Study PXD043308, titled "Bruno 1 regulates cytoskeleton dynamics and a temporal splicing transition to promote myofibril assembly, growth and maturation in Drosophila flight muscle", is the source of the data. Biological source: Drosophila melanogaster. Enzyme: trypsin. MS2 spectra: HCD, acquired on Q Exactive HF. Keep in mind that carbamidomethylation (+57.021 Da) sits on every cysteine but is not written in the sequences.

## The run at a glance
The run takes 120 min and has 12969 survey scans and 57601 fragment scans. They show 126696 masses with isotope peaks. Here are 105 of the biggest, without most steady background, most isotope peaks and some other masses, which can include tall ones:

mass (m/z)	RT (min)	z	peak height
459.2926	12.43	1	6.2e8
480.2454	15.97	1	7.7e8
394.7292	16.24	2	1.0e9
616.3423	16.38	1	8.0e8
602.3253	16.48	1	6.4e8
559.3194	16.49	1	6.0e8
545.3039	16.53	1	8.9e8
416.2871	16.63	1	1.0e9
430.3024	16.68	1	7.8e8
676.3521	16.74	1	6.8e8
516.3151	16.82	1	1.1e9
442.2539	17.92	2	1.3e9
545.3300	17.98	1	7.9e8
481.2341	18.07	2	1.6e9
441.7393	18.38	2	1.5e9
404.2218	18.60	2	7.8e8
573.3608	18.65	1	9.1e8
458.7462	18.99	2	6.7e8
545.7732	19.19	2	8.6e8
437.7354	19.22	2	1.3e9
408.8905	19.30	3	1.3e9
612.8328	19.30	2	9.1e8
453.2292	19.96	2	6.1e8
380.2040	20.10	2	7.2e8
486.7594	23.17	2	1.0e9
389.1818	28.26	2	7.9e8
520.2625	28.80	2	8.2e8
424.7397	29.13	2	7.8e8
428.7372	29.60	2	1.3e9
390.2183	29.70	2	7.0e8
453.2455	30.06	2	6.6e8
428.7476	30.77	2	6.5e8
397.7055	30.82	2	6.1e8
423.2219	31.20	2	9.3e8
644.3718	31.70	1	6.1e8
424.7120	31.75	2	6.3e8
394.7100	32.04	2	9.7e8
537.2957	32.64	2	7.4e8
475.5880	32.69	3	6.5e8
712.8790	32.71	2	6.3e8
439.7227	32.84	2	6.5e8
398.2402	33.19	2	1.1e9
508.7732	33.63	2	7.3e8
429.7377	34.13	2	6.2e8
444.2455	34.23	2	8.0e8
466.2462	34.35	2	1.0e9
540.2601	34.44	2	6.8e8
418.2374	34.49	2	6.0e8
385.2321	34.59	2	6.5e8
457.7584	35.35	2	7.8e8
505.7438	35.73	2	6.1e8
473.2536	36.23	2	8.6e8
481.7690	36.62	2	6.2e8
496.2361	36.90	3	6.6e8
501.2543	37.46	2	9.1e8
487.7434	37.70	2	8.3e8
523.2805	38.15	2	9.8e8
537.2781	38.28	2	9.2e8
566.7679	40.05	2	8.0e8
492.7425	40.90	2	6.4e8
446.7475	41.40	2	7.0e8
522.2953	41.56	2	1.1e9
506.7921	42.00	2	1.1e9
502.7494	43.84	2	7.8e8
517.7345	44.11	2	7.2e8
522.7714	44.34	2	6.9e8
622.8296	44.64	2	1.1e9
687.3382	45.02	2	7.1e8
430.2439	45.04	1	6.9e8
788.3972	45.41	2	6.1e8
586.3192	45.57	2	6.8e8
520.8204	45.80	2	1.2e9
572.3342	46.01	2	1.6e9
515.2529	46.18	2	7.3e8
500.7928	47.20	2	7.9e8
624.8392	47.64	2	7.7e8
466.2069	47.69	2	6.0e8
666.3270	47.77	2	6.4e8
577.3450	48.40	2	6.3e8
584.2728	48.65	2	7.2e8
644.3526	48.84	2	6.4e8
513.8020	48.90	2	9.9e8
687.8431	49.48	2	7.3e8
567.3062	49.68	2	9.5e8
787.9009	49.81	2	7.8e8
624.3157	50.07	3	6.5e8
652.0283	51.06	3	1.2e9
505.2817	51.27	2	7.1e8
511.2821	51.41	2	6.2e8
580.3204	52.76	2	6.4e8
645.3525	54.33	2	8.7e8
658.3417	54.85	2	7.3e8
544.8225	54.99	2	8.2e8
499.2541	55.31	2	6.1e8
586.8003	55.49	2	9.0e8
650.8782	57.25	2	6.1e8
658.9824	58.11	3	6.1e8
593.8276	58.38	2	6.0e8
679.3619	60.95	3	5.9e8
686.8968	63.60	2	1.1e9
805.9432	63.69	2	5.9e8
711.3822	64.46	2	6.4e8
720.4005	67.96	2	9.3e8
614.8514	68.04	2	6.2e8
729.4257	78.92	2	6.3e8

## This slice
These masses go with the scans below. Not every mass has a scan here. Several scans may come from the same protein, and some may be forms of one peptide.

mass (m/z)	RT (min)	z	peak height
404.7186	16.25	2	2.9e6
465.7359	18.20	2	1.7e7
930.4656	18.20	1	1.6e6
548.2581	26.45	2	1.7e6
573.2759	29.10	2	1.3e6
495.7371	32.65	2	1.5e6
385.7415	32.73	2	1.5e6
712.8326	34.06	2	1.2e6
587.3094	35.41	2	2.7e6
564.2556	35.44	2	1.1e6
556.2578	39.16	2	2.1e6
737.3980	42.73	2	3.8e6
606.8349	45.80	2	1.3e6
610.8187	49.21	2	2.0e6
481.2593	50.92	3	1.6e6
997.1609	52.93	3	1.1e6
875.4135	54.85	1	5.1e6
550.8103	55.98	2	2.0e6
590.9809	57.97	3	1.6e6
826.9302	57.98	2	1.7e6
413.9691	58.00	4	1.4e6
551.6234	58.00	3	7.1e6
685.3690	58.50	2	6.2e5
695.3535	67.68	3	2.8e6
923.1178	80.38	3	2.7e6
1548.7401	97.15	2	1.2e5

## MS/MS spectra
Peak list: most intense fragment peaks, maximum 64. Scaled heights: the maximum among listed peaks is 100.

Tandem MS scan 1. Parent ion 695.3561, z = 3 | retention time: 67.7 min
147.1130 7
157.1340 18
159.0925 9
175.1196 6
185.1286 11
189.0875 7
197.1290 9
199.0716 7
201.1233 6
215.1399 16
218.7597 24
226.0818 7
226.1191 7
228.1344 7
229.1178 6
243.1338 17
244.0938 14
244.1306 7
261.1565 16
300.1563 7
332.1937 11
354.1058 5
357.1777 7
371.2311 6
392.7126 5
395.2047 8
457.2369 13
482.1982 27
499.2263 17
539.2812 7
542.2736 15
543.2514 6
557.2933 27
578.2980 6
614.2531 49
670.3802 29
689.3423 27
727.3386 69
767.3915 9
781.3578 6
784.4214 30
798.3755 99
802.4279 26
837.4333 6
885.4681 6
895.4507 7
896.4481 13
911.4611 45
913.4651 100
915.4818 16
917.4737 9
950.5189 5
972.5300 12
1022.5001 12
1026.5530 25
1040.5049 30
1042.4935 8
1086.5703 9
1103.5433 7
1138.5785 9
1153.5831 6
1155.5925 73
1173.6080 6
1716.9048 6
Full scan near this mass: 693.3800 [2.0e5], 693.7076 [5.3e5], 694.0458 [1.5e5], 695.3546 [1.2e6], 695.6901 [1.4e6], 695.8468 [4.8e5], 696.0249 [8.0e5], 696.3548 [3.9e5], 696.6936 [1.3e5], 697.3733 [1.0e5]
Interpretation: LNPASQELQWSEDVLAQR
Chance of being right: 0.60
Also possible: another sequence or form (prob. 0.40)
From: leucine--tRNA ligase (LeuRS-m, Q9VZ82), if the peptide is right
Interpreted peaks:
imm(W)	159.0925
y1	175.1196
b2	228.1344
parent-H2O+++	689.3423
y8	917.4737
y9	1103.5433

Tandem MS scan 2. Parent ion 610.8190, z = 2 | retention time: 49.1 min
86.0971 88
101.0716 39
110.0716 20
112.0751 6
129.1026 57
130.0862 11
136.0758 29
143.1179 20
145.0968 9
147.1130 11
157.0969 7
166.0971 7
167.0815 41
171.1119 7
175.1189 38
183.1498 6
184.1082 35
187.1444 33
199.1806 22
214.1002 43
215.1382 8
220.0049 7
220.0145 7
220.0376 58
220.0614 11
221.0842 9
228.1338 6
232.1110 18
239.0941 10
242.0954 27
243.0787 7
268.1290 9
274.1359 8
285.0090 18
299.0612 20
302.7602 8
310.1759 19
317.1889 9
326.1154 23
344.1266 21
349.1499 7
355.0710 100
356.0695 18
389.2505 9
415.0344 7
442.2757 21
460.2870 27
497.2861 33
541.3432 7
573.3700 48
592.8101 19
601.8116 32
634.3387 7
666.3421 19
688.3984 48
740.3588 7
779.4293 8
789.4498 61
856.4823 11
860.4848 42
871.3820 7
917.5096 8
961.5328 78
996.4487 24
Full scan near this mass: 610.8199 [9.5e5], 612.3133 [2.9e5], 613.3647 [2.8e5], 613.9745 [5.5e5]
Interpretation: QMTATDLATLR
Chance of being right: 0.99
From: Isoform P of Serine/threonine-protein kinase Doa (Doa, P49762-4) (or a close relative)
Interpreted peaks:
imm(L/I)	86.0971
a1	101.0716
y1	175.1189
internal TL-CO	187.1444
internal TL	215.1382
a2	232.1110
b2-H2O	242.0954
b2-NH3	243.0787
b3-NH3	344.1266
y3	389.2505
y4-H2O	442.2757
y4	460.2870
y5	573.3700
parent-H2O++	601.8116
y6	688.3984
y7	789.4498
y8	860.4848
y9	961.5328

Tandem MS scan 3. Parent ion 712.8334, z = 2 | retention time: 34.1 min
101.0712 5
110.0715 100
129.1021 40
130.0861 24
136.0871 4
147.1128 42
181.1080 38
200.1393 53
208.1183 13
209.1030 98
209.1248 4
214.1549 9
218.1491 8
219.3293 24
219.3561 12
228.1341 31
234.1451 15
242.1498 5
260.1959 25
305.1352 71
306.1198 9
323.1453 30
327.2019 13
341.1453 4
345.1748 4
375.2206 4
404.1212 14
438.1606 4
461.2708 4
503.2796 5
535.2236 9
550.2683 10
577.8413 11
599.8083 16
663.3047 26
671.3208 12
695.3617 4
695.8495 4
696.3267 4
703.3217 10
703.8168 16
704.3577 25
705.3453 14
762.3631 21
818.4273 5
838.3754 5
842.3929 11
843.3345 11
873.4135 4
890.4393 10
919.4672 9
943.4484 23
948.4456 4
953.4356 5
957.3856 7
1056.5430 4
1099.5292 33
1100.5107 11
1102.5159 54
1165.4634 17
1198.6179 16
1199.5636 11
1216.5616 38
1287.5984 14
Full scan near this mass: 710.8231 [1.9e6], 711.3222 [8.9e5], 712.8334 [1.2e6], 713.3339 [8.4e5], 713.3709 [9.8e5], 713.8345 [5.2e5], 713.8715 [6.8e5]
Interpretation: HANPDQVCQDLK
Chance of being right: 0.99
From: Translation factor waclaw, mitochondrial (waw, Q9VRH6)
Interpreted peaks:
imm(Q)	101.0712
imm(H)	110.0715
y1-H2O	129.1021
y1-NH3	130.0861
y1	147.1128
a2	181.1080
internal QV-CO	200.1393
b2	209.1030
internal QV	228.1341
y2	260.1959
b3-H2O	305.1352
b3-NH3	306.1198
b3	323.1453
internal PDQ	341.1453
y3	375.2206
internal CQD	404.1212
y4	503.2796
b5	535.2236
y5	663.3047
parent-H2O++	703.8168
y7-NH3	873.4135
y7	890.4393
y9	1102.5159
b10	1165.4634
y10	1216.5616
y11	1287.5984

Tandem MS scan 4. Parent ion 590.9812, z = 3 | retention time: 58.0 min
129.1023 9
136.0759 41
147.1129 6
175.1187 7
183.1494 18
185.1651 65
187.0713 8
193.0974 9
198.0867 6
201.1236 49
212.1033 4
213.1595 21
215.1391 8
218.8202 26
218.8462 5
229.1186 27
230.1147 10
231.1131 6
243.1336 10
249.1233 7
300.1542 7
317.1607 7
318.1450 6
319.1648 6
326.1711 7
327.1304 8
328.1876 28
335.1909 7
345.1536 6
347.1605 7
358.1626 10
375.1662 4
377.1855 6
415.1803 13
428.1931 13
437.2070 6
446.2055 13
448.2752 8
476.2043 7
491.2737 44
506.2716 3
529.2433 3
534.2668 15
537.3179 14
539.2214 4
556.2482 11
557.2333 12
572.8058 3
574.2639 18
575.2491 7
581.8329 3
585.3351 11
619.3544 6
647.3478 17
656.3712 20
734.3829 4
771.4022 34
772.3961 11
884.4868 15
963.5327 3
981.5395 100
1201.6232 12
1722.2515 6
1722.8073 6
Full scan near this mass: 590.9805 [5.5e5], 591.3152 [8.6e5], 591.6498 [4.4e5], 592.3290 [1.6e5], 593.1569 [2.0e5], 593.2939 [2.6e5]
Interpretation: VLDLEGYPIDAHLSTK
Chance of being right: 0.99
From: Metaxin-1 homolog (CG9393, Q9VHB6)
Interpreted peaks:
y1-H2O	129.1023
imm(Y)	136.0759
y1	147.1129
a2	185.1651
internal EG	187.0713
internal LS	201.1236
b2	213.1595
internal LE-CO	215.1391
internal LD	229.1186
internal LE	243.1336
internal LEG	300.1542
internal GYP	318.1450
internal PID	326.1711
b3	328.1876
y3	335.1909
internal DLE	358.1626
internal DLEG	415.1803
y4	448.2752
y9++	491.2737
internal PIDAH	534.2668
y10++	572.8058
y5	585.3351
internal PIDAHL	647.3478
y6	656.3712
y7	771.4022
b7-H2O	772.3961
y8	884.4868
y9-H2O	963.5327
y9	981.5395
y11	1201.6232

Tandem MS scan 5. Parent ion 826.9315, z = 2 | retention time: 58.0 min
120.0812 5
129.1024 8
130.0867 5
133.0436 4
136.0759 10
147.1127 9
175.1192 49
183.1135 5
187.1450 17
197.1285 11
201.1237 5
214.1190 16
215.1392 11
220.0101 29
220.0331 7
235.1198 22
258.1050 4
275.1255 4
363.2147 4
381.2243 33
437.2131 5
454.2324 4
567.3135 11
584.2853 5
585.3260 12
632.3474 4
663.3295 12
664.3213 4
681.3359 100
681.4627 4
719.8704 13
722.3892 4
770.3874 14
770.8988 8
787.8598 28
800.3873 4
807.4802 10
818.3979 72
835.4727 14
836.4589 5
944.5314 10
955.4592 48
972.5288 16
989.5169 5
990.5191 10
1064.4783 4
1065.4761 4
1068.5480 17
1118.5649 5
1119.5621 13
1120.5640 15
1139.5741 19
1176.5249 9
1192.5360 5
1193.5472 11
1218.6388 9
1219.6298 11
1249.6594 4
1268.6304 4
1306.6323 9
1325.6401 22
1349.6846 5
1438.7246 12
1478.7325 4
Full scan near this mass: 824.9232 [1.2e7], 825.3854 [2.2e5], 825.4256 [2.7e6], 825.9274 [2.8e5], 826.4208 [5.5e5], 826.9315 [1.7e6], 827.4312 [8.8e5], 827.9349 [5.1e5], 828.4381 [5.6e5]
Interpretation: ITLGEALHHPFFDR
Chance of being right: 0.99
From: Isoform P of Serine/threonine-protein kinase Doa (Doa, P49762-4) (or a close relative)
Interpreted peaks:
imm(F)	120.0812
y1	175.1192
a2	187.1450
b2-H2O	197.1285
b2	215.1392
internal HP	235.1198
internal HH	275.1255
y3	437.2131
b6-H2O	567.3135
y4	584.2853
b6	585.3260
y11++	663.3295
y5-NH3	664.3213
y5	681.3359
y12++	719.8704
y13++	770.3874
y6-H2O	800.3873
a8	807.4802
y6	818.3979
b8	835.4727
a9	944.5314
y7	955.4592
b9	972.5288
y8	1068.5480
y9	1139.5741
y10	1268.6304
y11	1325.6401
y12	1438.7246
b13	1478.7325

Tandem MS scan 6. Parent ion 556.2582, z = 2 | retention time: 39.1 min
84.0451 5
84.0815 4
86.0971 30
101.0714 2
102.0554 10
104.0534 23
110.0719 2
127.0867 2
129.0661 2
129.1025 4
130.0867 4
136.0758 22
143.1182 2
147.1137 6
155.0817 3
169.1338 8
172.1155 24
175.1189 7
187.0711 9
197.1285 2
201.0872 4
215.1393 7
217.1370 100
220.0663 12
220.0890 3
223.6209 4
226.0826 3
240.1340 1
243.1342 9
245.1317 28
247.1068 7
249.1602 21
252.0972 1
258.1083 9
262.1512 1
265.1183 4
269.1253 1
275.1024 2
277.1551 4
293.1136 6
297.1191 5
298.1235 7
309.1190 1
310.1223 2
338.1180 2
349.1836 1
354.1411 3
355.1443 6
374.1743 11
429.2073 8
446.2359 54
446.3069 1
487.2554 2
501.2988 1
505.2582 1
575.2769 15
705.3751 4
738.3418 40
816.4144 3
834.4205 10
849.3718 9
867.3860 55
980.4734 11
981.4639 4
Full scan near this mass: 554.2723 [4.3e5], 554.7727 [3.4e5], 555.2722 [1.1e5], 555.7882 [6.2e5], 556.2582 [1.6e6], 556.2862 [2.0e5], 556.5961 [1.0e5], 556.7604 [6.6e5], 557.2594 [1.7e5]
Interpretation: MLEYEPSSR
Chance of being right: 0.99
From: Isoform P of Serine/threonine-protein kinase Doa (Doa, P49762-4) (or a close relative)
Interpreted peaks:
imm(E-H2O)	84.0451
imm(L/I)	86.0971
imm(E)	102.0554
imm(M)	104.0534
imm(Y)	136.0758
y1	175.1189
internal LE-CO	215.1393
a2	217.1370
y4++	223.6209
internal LE	243.1342
b2	245.1317
y2	262.1512
internal EY-CO	265.1183
internal EY-H2O	275.1024
internal EY	293.1136
y3	349.1836
b3	374.1743
y4-NH3	429.2073
y4	446.2359
y5	575.2769
y6	738.3418
y7-H2O	849.3718
y7	867.3860
y8	980.4734

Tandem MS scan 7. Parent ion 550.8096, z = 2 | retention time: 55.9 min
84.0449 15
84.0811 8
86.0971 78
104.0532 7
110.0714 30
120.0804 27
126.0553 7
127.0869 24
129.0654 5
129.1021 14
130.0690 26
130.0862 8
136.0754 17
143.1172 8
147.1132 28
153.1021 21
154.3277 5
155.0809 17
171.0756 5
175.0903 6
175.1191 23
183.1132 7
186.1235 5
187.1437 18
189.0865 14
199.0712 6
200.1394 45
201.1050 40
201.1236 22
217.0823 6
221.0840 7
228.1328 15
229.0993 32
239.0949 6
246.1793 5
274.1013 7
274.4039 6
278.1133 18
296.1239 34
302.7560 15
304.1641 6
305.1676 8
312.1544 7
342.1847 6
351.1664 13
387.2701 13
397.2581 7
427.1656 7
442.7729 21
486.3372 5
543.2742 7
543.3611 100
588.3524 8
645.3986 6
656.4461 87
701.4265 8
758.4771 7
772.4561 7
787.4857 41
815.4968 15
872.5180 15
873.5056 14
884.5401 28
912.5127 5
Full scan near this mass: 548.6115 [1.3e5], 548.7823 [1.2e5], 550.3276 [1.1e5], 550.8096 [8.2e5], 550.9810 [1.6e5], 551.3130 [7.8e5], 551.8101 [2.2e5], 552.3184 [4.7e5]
Interpretation: ESPMLGVVLR
Chance of being right: 0.99
From: Isoform P of Serine/threonine-protein kinase Doa (Doa, P49762-4) (or a close relative)
Interpreted peaks:
imm(E-H2O)	84.0449
imm(L/I)	86.0971
imm(M)	104.0532
y1	175.1191
a2	189.0865
b2-H2O	199.0712
internal PM-CO	201.1050
b2	217.0823
internal PM	229.0993
b3-H2O	296.1239
internal PML	342.1847
y3	387.2701
b4-H2O	427.1656
y8++	442.7729
y4	486.3372
y5	543.3611
y6	656.4461
y7	787.4857
y8	884.5401

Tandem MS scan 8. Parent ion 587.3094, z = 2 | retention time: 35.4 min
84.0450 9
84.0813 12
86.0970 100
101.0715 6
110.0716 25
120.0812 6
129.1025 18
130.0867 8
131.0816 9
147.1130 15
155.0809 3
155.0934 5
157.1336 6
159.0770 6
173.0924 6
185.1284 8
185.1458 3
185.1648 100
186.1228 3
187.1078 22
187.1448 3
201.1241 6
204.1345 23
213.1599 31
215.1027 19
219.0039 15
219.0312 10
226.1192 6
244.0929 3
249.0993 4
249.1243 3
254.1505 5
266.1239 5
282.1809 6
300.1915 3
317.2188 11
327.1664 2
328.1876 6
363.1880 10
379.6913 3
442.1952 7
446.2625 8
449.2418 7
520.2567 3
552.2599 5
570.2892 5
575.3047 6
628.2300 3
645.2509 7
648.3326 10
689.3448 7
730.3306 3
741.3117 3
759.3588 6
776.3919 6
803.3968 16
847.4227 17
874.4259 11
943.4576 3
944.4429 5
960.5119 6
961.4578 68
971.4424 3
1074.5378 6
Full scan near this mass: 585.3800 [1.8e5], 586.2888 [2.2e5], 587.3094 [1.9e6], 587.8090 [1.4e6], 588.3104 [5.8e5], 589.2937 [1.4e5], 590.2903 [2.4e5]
Interpretation: VLSANNEEIGK
Chance of being right: 0.99
From: Phospholipid scramblase (scramb2, Q9VZW1)
Interpreted peaks:
imm(E-H2O)	84.0450
imm(K-NH3)	84.0813
imm(L/I)	86.0970
y1-H2O	129.1025
y1-NH3	130.0867
internal SA-CO	131.0816
y1	147.1130
internal SA	159.0770
a2	185.1648
y2-H2O	186.1228
y2-NH3	187.1078
internal LS	201.1241
y2	204.1345
b2	213.1599
internal NE	244.0929
b3-H2O	282.1809
b3	300.1915
y3	317.2188
y4	446.2625
y5	575.3047
y6	689.3448
y7	803.3968
y8	874.4259
y9-H2O	943.4576
y9-NH3	944.4429
y9	961.4578
y10	1074.5378

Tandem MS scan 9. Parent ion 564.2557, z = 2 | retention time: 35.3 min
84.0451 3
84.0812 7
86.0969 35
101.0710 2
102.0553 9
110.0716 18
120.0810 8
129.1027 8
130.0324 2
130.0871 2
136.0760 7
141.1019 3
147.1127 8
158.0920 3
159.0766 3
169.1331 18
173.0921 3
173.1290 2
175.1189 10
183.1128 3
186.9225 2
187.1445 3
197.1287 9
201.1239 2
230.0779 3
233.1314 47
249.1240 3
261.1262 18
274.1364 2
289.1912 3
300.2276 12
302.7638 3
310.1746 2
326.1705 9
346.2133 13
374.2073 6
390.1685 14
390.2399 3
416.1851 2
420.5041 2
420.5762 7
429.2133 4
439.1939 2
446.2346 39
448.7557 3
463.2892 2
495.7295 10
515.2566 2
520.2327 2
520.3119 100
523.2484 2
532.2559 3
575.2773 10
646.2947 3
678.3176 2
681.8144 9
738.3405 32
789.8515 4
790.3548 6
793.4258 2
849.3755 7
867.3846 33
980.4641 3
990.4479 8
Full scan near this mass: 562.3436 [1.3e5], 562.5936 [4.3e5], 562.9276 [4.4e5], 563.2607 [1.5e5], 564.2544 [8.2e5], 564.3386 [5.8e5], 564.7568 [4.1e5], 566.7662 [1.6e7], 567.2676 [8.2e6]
Relative to scan 6, this peptide measures about 16.00 Da heavier. The peaks in common include that scan's y1, y4, y5, y6, y7 and y8. Moved by the same mass: that scan's b2 to 261.1262, b3 to 390.1685.
Interpretation: M(ox)LEYEPSSR
Chance of being right: 0.99
From: Isoform P of Serine/threonine-protein kinase Doa (Doa, P49762-4) (or a close relative)
Interpreted peaks:
imm(E-H2O)	84.0451
imm(L/I)	86.0969
imm(E)	102.0553
imm(Y)	136.0760
y1-NH3	158.0920
y1	175.1189
b2-CH4SO	197.1287
a2	233.1314
b2	261.1262
b3-CH4SO	326.1705
b3	390.1685
y4-NH3	429.2133
y4	446.2346
parent-CH4SO++	532.2559
y5	575.2773
y6	738.3405
y7-H2O	849.3755
y7	867.3846
y8	980.4641

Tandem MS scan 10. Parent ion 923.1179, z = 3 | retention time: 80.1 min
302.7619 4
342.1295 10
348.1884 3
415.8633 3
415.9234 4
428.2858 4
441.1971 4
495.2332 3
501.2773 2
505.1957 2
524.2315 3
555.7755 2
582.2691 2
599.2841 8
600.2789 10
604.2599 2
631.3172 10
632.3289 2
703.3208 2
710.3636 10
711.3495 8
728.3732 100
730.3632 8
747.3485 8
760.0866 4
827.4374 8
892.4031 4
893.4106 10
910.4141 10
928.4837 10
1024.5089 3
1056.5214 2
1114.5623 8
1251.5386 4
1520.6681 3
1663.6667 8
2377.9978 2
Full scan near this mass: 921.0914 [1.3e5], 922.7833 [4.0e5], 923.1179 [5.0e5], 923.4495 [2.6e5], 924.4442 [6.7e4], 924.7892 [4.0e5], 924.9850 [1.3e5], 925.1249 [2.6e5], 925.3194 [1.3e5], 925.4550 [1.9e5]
Interpretation: not identified
Several fragments fit a peptide of similar m/z: QFSGPVMYPDEVTSLWTVPPWNSK, charge 3, m/z 922.45; its peaks: y3 348.1884, y5 631.3172, y6 728.3732, b7 747.3485, y7 827.4374, b8 910.4141, y8 928.4837, y9 1114.5623, b11 1251.5386

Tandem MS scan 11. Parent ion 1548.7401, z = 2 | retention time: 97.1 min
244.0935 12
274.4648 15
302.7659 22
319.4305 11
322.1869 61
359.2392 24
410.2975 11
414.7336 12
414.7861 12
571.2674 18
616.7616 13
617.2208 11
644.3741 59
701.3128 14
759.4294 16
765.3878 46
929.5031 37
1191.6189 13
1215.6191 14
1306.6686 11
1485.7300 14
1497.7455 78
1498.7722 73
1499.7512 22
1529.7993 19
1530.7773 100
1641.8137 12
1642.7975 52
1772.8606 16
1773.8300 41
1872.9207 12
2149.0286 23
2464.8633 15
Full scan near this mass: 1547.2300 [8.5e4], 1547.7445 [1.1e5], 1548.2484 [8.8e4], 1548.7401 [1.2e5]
Interpretation: no reliable match

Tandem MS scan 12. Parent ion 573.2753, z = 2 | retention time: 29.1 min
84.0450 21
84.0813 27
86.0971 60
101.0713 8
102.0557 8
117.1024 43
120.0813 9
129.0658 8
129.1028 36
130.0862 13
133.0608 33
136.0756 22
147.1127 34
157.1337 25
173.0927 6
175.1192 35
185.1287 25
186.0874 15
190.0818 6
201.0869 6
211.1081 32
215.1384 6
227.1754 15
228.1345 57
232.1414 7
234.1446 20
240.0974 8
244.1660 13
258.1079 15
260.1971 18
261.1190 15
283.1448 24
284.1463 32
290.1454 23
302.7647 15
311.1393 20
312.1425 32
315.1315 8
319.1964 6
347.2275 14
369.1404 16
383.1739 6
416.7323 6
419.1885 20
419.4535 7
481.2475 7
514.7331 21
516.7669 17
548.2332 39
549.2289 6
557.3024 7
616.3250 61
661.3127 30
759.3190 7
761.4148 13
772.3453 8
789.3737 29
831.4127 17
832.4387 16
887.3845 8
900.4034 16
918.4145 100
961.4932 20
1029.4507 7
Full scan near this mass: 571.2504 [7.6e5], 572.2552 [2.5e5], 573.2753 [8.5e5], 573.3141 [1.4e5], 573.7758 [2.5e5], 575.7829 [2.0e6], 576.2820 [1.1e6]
Interpretation: VQEQIEEDR
Chance of being right: 0.99
From: Isoform P of Serine/threonine-protein kinase Doa (Doa, P49762-4) (or a close relative)
Interpreted peaks:
imm(E-H2O)	84.0450
imm(L/I)	86.0971
imm(Q)	101.0713
imm(E)	102.0557
y1	175.1192
b2-NH3	211.1081
b2	228.1345
y2	290.1454
y3	419.1885
y8-H2O++	514.7331
y4	548.2332
y5	661.3127
y6-NH3	772.3453
y6	789.3737
y7-H2O	900.4034
y7	918.4145
y8-NH3	1029.4507

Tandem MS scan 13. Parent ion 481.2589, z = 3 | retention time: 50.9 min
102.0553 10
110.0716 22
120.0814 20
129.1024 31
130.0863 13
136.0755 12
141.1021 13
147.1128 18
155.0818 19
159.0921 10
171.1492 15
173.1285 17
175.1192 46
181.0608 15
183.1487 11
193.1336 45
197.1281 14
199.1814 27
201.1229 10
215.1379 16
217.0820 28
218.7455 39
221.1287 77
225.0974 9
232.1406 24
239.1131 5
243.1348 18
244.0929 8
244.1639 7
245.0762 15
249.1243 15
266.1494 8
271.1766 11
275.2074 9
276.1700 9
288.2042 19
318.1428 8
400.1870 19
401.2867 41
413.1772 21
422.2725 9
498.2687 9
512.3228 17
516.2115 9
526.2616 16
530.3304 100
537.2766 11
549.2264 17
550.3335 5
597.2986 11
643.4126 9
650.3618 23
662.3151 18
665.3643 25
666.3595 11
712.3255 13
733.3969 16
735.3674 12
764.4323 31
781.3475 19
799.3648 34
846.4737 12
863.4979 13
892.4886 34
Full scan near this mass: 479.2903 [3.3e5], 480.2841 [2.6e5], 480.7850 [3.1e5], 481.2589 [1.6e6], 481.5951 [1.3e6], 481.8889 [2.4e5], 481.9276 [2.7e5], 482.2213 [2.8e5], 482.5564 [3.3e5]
Interpretation: STSHIADSIELLR
Chance of being right: 0.99
From: Isoform P of Serine/threonine-protein kinase Doa (Doa, P49762-4) (or a close relative)
Interpreted peaks:
imm(E)	102.0553
imm(H)	110.0716
y1	175.1192
y2-NH3	271.1766
y2	288.2042
b8++	400.1870
y3	401.2867
b4	413.1772
a5	498.2687
y4-H2O	512.3228
b5	526.2616
y4	530.3304
b6	597.2986
y5	643.4126
b7	712.3255
b8-H2O	781.3475
b8	799.3648

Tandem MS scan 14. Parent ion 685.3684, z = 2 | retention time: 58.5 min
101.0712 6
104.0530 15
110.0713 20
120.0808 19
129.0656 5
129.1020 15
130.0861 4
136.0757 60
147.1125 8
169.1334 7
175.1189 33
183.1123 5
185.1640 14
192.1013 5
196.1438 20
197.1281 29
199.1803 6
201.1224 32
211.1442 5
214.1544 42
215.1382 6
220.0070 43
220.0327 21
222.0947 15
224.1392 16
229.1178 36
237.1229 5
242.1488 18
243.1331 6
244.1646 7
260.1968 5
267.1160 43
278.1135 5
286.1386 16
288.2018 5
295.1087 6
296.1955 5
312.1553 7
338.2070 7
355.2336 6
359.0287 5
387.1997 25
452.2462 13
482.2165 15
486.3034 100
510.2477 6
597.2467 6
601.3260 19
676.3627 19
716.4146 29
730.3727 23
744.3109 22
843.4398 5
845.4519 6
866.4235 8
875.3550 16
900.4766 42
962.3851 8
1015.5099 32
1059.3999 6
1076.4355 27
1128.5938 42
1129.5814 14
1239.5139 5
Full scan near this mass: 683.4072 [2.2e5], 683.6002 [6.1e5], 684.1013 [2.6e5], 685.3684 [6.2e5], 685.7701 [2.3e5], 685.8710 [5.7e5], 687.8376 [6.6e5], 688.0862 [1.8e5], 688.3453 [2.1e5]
Interpretation: QLLDGLEDPTLR
Chance of being right: 0.99
From: leucine--tRNA ligase (LeuRS-m, Q9VZ82)
Interpreted peaks:
a1	101.0712
y1	175.1189
a2	214.1544
b2-H2O	224.1392
b2	242.1488
internal LDG	286.1386
y2	288.2018
b3-NH3	338.2070
b3	355.2336
b4-H2O	452.2462
y4	486.3034
b5-NH3	510.2477
y5	601.3260
parent-H2O++	676.3627
y6	730.3727
b8-H2O	866.4235
y8	900.4766
y9	1015.5099
y10	1128.5938

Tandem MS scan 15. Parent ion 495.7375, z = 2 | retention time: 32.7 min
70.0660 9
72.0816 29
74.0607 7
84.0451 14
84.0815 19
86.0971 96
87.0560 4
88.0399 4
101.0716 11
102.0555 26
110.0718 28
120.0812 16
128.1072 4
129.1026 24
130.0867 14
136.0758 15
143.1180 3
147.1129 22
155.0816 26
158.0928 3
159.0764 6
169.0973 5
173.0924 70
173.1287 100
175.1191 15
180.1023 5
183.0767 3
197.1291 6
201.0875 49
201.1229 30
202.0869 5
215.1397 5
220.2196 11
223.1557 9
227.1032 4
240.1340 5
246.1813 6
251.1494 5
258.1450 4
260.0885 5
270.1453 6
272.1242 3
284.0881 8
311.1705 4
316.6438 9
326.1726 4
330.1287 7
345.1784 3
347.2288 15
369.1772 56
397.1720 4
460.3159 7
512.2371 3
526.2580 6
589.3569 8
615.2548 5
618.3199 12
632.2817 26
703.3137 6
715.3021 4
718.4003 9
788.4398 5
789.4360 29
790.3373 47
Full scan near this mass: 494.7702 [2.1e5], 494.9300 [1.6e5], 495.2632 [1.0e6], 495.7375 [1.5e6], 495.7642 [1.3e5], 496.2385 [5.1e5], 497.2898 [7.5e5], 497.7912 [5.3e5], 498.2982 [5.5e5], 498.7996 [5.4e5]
Interpretation: TVSAPNMDR
Chance of being right: 0.99
From: Isoform P of Serine/threonine-protein kinase Doa (Doa, P49762-4) (or a close relative)
Interpreted peaks:
imm(P)	70.0660
imm(V)	72.0816
a1	74.0607
imm(N)	87.0560
imm(D)	88.0399
y1-NH3	158.0928
a2	173.1287
y1	175.1191
b2	201.1229
internal VSA-H2O	240.1340
internal VSA	258.1450
b3-H2O	270.1453
y5++	316.6438
y5-NH3	615.2548
y5	632.2817
y6	703.3137
y7	790.3373

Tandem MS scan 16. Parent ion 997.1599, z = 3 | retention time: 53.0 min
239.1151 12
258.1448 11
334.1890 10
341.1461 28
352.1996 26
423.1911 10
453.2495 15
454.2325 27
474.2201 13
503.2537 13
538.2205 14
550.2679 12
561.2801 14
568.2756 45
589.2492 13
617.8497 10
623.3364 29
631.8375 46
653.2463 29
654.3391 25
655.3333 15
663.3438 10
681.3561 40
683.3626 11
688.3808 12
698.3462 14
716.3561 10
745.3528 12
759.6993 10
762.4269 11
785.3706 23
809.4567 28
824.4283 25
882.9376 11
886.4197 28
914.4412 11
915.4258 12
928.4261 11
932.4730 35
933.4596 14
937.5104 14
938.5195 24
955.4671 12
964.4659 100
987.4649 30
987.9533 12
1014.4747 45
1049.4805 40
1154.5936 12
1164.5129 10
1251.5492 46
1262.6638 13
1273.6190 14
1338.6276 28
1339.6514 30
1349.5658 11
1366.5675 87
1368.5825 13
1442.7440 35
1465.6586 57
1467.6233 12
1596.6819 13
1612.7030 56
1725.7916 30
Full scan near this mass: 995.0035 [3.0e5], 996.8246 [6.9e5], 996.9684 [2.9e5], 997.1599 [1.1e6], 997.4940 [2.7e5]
Interpretation: LTHTDLKPENILFVDSDYTSHYNHK picked at isotope +2
Chance of being right: 0.99
From: Isoform P of Serine/threonine-protein kinase Doa (Doa, P49762-4) (or a close relative)
Interpreted peaks:
internal TH	239.1151
b3-H2O	334.1890
internal PEN	341.1461
b3	352.1996
b4	453.2495
internal PENI	454.2325
b5-H2O	550.2679
y4	561.2801
b5	568.2756
b11-NH3++	623.3364
b11++	631.8375
b6-H2O	663.3438
b6	681.3561
b12++	688.3808
y5	698.3462
y6	785.3706
b7	809.4567
y7	886.4197
y8	1049.4805
y9	1164.5129
y10	1251.5492
b11	1262.6638
y11-NH3	1349.5658
y11	1366.5675
y12	1465.6586
y13	1612.7030
y14	1725.7916

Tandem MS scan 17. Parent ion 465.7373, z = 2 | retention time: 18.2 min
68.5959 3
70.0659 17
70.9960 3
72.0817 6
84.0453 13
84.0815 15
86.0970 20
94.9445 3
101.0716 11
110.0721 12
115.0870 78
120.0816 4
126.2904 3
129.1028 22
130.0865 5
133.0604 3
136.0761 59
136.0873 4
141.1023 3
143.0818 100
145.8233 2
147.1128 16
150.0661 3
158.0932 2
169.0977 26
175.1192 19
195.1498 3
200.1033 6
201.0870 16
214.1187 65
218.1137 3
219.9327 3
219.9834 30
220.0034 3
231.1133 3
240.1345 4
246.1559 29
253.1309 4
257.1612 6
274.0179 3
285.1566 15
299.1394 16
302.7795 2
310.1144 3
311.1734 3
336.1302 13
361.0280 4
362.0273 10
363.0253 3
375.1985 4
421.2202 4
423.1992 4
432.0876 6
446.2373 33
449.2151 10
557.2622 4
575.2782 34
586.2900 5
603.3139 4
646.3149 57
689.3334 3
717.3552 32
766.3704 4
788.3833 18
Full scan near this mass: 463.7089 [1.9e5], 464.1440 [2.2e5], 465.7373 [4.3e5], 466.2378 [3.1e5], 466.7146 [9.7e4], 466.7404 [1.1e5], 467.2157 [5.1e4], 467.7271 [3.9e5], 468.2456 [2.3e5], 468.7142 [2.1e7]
Interpretation: AAAAAEAEAR
Chance of being right: 0.99
From: Isoform P of Serine/threonine-protein kinase Doa (Doa, P49762-4) (or a close relative)
Interpreted peaks:
imm(E-H2O)	84.0453
a2	115.0870
b2	143.0818
y1-NH3	158.0932
y1	175.1192
internal AE	201.0870
b3	214.1187
y2	246.1559
a4	257.1612
b4	285.1566
y3	375.1985
y4	446.2373
y5-H2O	557.2622
y5	575.2782
y6	646.3149
y7	717.3552
y8	788.3833

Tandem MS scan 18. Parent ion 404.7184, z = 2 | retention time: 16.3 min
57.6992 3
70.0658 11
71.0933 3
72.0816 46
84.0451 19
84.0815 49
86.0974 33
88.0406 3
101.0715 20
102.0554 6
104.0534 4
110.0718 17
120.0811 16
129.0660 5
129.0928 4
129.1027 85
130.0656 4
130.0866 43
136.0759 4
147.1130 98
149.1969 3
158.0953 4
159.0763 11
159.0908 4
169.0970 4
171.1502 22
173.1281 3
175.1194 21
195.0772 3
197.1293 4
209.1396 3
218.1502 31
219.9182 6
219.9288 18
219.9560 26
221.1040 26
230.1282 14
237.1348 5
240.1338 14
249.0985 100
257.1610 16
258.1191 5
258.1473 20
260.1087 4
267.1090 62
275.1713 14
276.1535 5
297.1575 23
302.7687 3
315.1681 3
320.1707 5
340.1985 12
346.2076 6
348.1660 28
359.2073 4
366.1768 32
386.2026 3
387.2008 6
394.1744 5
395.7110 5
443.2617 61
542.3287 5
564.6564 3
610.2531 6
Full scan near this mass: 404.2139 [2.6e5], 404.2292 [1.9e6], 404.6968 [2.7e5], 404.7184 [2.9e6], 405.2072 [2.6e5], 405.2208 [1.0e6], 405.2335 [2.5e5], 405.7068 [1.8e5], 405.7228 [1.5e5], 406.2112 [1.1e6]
Interpretation: EHVPAQK
Chance of being right: 0.99
From: Isoform P of Serine/threonine-protein kinase Doa (Doa, P49762-4) (or a close relative)
Interpreted peaks:
imm(P)	70.0658
imm(V)	72.0816
imm(E-H2O)	84.0451
imm(K-NH3)	84.0815
imm(Q)	101.0715
a1	102.0554
imm(H)	110.0718
y1-H2O	129.1027
y1-NH3	130.0866
y1	147.1130
internal PA	169.0970
internal VP	197.1293
internal HV-CO	209.1396
internal HV	237.1348
b2-H2O	249.0985
y2-H2O	257.1610
y2-NH3	258.1473
b2	267.1090
y2	275.1713
internal PAQ	297.1575
y6++	340.1985
y3	346.2076
b3-H2O	348.1660
b3	366.1768
parent-H2O++	395.7110
y4	443.2617
y5	542.3287

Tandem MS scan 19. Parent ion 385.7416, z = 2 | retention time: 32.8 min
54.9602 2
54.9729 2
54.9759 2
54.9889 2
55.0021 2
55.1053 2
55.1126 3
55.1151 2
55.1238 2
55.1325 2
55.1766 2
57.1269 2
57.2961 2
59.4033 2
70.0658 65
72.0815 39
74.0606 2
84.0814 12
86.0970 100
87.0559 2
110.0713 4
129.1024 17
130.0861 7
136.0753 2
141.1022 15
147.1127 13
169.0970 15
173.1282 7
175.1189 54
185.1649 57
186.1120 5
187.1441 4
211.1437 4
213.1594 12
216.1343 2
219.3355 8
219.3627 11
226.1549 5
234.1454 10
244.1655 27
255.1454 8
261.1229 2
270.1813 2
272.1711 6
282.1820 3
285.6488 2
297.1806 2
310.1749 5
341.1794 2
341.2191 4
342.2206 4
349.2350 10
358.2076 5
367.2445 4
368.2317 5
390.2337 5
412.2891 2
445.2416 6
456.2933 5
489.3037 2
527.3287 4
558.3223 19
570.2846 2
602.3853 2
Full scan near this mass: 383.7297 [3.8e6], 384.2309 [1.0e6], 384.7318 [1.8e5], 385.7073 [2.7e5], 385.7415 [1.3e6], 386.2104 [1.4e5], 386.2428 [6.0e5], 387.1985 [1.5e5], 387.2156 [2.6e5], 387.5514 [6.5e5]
Interpretation: LVLSNPK
Chance of being right: 0.98
From: Translation factor waclaw, mitochondrial (waw, Q9VRH6)
Interpreted peaks:
imm(P)	70.0658
imm(V)	72.0815
imm(K-NH3)	84.0814
imm(L/I)	86.0970
imm(N)	87.0559
y1-H2O	129.1024
y1-NH3	130.0861
y1	147.1127
a2	185.1649
b2	213.1594
y2-H2O	226.1549
y2	244.1655
y3-NH3	341.1794
y3	358.2076
y4	445.2416
y5	558.3223

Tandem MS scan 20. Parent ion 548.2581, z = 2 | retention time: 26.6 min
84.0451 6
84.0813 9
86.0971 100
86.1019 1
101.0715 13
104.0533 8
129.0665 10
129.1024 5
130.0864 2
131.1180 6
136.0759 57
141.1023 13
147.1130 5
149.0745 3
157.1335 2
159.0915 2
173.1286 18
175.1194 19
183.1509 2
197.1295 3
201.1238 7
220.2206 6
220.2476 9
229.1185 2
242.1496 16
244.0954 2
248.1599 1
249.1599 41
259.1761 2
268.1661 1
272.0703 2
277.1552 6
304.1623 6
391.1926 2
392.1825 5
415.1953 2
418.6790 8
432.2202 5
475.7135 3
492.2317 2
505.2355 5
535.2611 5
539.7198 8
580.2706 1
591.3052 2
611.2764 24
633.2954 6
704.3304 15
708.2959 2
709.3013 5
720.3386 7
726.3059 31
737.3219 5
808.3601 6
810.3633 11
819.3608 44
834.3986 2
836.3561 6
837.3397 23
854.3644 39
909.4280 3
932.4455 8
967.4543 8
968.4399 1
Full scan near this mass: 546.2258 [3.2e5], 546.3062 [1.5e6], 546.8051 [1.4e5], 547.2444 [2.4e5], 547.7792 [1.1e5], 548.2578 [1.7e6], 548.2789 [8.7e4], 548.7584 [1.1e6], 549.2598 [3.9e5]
Interpretation: YLDAQNSER
Chance of being right: 0.99
From: leucine--tRNA ligase (LeuRS-m, Q9VZ82)
Interpreted peaks:
imm(E-H2O)	84.0451
imm(L/I)	86.0971
imm(Q)	101.0715
imm(Y)	136.0759
y1	175.1194
internal LD-CO	201.1238
internal LD	229.1185
a2	249.1599
b2	277.1552
y2	304.1623
y3	391.1926
b3	392.1825
y4	505.2355
y5	633.2954
y6	704.3304
y7	819.3608
y8	932.4455

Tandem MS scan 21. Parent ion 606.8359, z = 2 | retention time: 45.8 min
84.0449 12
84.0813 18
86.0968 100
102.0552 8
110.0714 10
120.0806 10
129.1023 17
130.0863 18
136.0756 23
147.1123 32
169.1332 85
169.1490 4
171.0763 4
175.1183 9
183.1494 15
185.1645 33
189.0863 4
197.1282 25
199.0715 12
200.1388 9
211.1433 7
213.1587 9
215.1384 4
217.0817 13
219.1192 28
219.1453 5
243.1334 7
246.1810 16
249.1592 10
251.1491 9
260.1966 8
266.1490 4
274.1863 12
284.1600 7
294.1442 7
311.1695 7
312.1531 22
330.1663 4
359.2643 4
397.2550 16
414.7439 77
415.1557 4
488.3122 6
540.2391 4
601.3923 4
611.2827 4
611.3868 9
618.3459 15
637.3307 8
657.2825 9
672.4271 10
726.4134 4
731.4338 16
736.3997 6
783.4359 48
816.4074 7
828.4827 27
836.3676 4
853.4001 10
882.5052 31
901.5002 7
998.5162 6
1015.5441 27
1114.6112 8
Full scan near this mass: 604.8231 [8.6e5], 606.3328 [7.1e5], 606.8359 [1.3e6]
Interpretation: ESIVGDTIHLK picked at isotope +1
Chance of being right: 0.99
From: Translation factor waclaw, mitochondrial (waw, Q9VRH6)
Interpreted peaks:
imm(E-H2O)	84.0449
imm(K-NH3)	84.0813
imm(L/I)	86.0968
a1	102.0552
imm(H)	110.0714
y1-H2O	129.1023
y1-NH3	130.0863
y1	147.1123
a2	189.0863
b2-H2O	199.0715
b2	217.0817
y2	260.1966
b3-H2O	312.1531
b3	330.1663
y3	397.2550
y5	611.3868
y6	726.4134
y7	783.4359
y8	882.5052
Probable second peptide in the scan: PVNNDALEIVK, charge 2, m/z 606.34; its peaks: b2 197.1282, y2 246.1810, b3 311.1695, y3 359.2643, b5 540.2391, y5 601.3923, y6 672.4271, b8 853.4001, y8 901.5002, y9 1015.5441, y10 1114.6112

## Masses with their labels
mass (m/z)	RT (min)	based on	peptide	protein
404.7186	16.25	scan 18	EHVPAQK	Doa (or a close relative)
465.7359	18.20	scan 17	AAAAAEAEAR	Doa (or a close relative)
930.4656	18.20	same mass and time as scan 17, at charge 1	AAAAAEAEAR	Doa (or a close relative)
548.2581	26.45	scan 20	YLDAQNSER	LeuRS-m
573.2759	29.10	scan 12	VQEQIEEDR	Doa (or a close relative)
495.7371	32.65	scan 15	TVSAPNMDR	Doa (or a close relative)
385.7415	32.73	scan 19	LVLSNPK	waw
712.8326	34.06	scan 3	HANPDQVCQDLK	waw
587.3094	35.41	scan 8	VLSANNEEIGK	scramb2
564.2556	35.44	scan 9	M(ox)LEYEPSSR	Doa (or a close relative)
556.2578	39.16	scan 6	MLEYEPSSR	Doa (or a close relative)
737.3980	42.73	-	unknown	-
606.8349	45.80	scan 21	ESIVGDTIHLK picked at isotope +1	waw
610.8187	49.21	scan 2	QMTATDLATLR	Doa (or a close relative)
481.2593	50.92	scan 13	STSHIADSIELLR	Doa (or a close relative)
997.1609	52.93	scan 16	LTHTDLKPENILFVDSDYTSHYNHK picked at isotope +2	Doa (or a close relative)
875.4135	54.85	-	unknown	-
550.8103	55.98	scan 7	ESPMLGVVLR	Doa (or a close relative)
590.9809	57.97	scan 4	VLDLEGYPIDAHLSTK	CG9393
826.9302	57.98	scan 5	ITLGEALHHPFFDR	Doa (or a close relative)
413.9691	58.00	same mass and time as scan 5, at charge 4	ITLGEALHHPFFDR	Doa (or a close relative)
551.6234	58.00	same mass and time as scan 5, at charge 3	ITLGEALHHPFFDR	Doa (or a close relative)
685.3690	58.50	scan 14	QLLDGLEDPTLR	LeuRS-m
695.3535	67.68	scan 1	LNPASQELQWSEDVLAQR (uncertain)	LeuRS-m, if the peptide is right
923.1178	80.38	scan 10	unknown	-
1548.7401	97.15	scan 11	unknown	-

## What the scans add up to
- Scans 2, 5, 6, 7, 9, 12, 13, 15, 16, 17 and 18: 10 peptides of Isoform P of Serine/threonine-protein kinase Doa (Doa, P49762-4). These scans cover residues 42-62, 191-203, 292-300, 330-338, 389-398, 429-435, 1814-1838 and 1992-2014 of its 2045 residues. Each could also come from a close relative.
- Scans 3, 19 and 21: 3 peptides of Translation factor waclaw, mitochondrial (waw, Q9VRH6). These scans cover residues 231-242, 361-371 and 467-473 of its 696 residues.
- Scans 14 and 20: 2 peptides of leucine--tRNA ligase (LeuRS-m, Q9VZ82). These scans cover residues 231-242 and 475-483 of its 869 residues. Scan 1 may belong here too.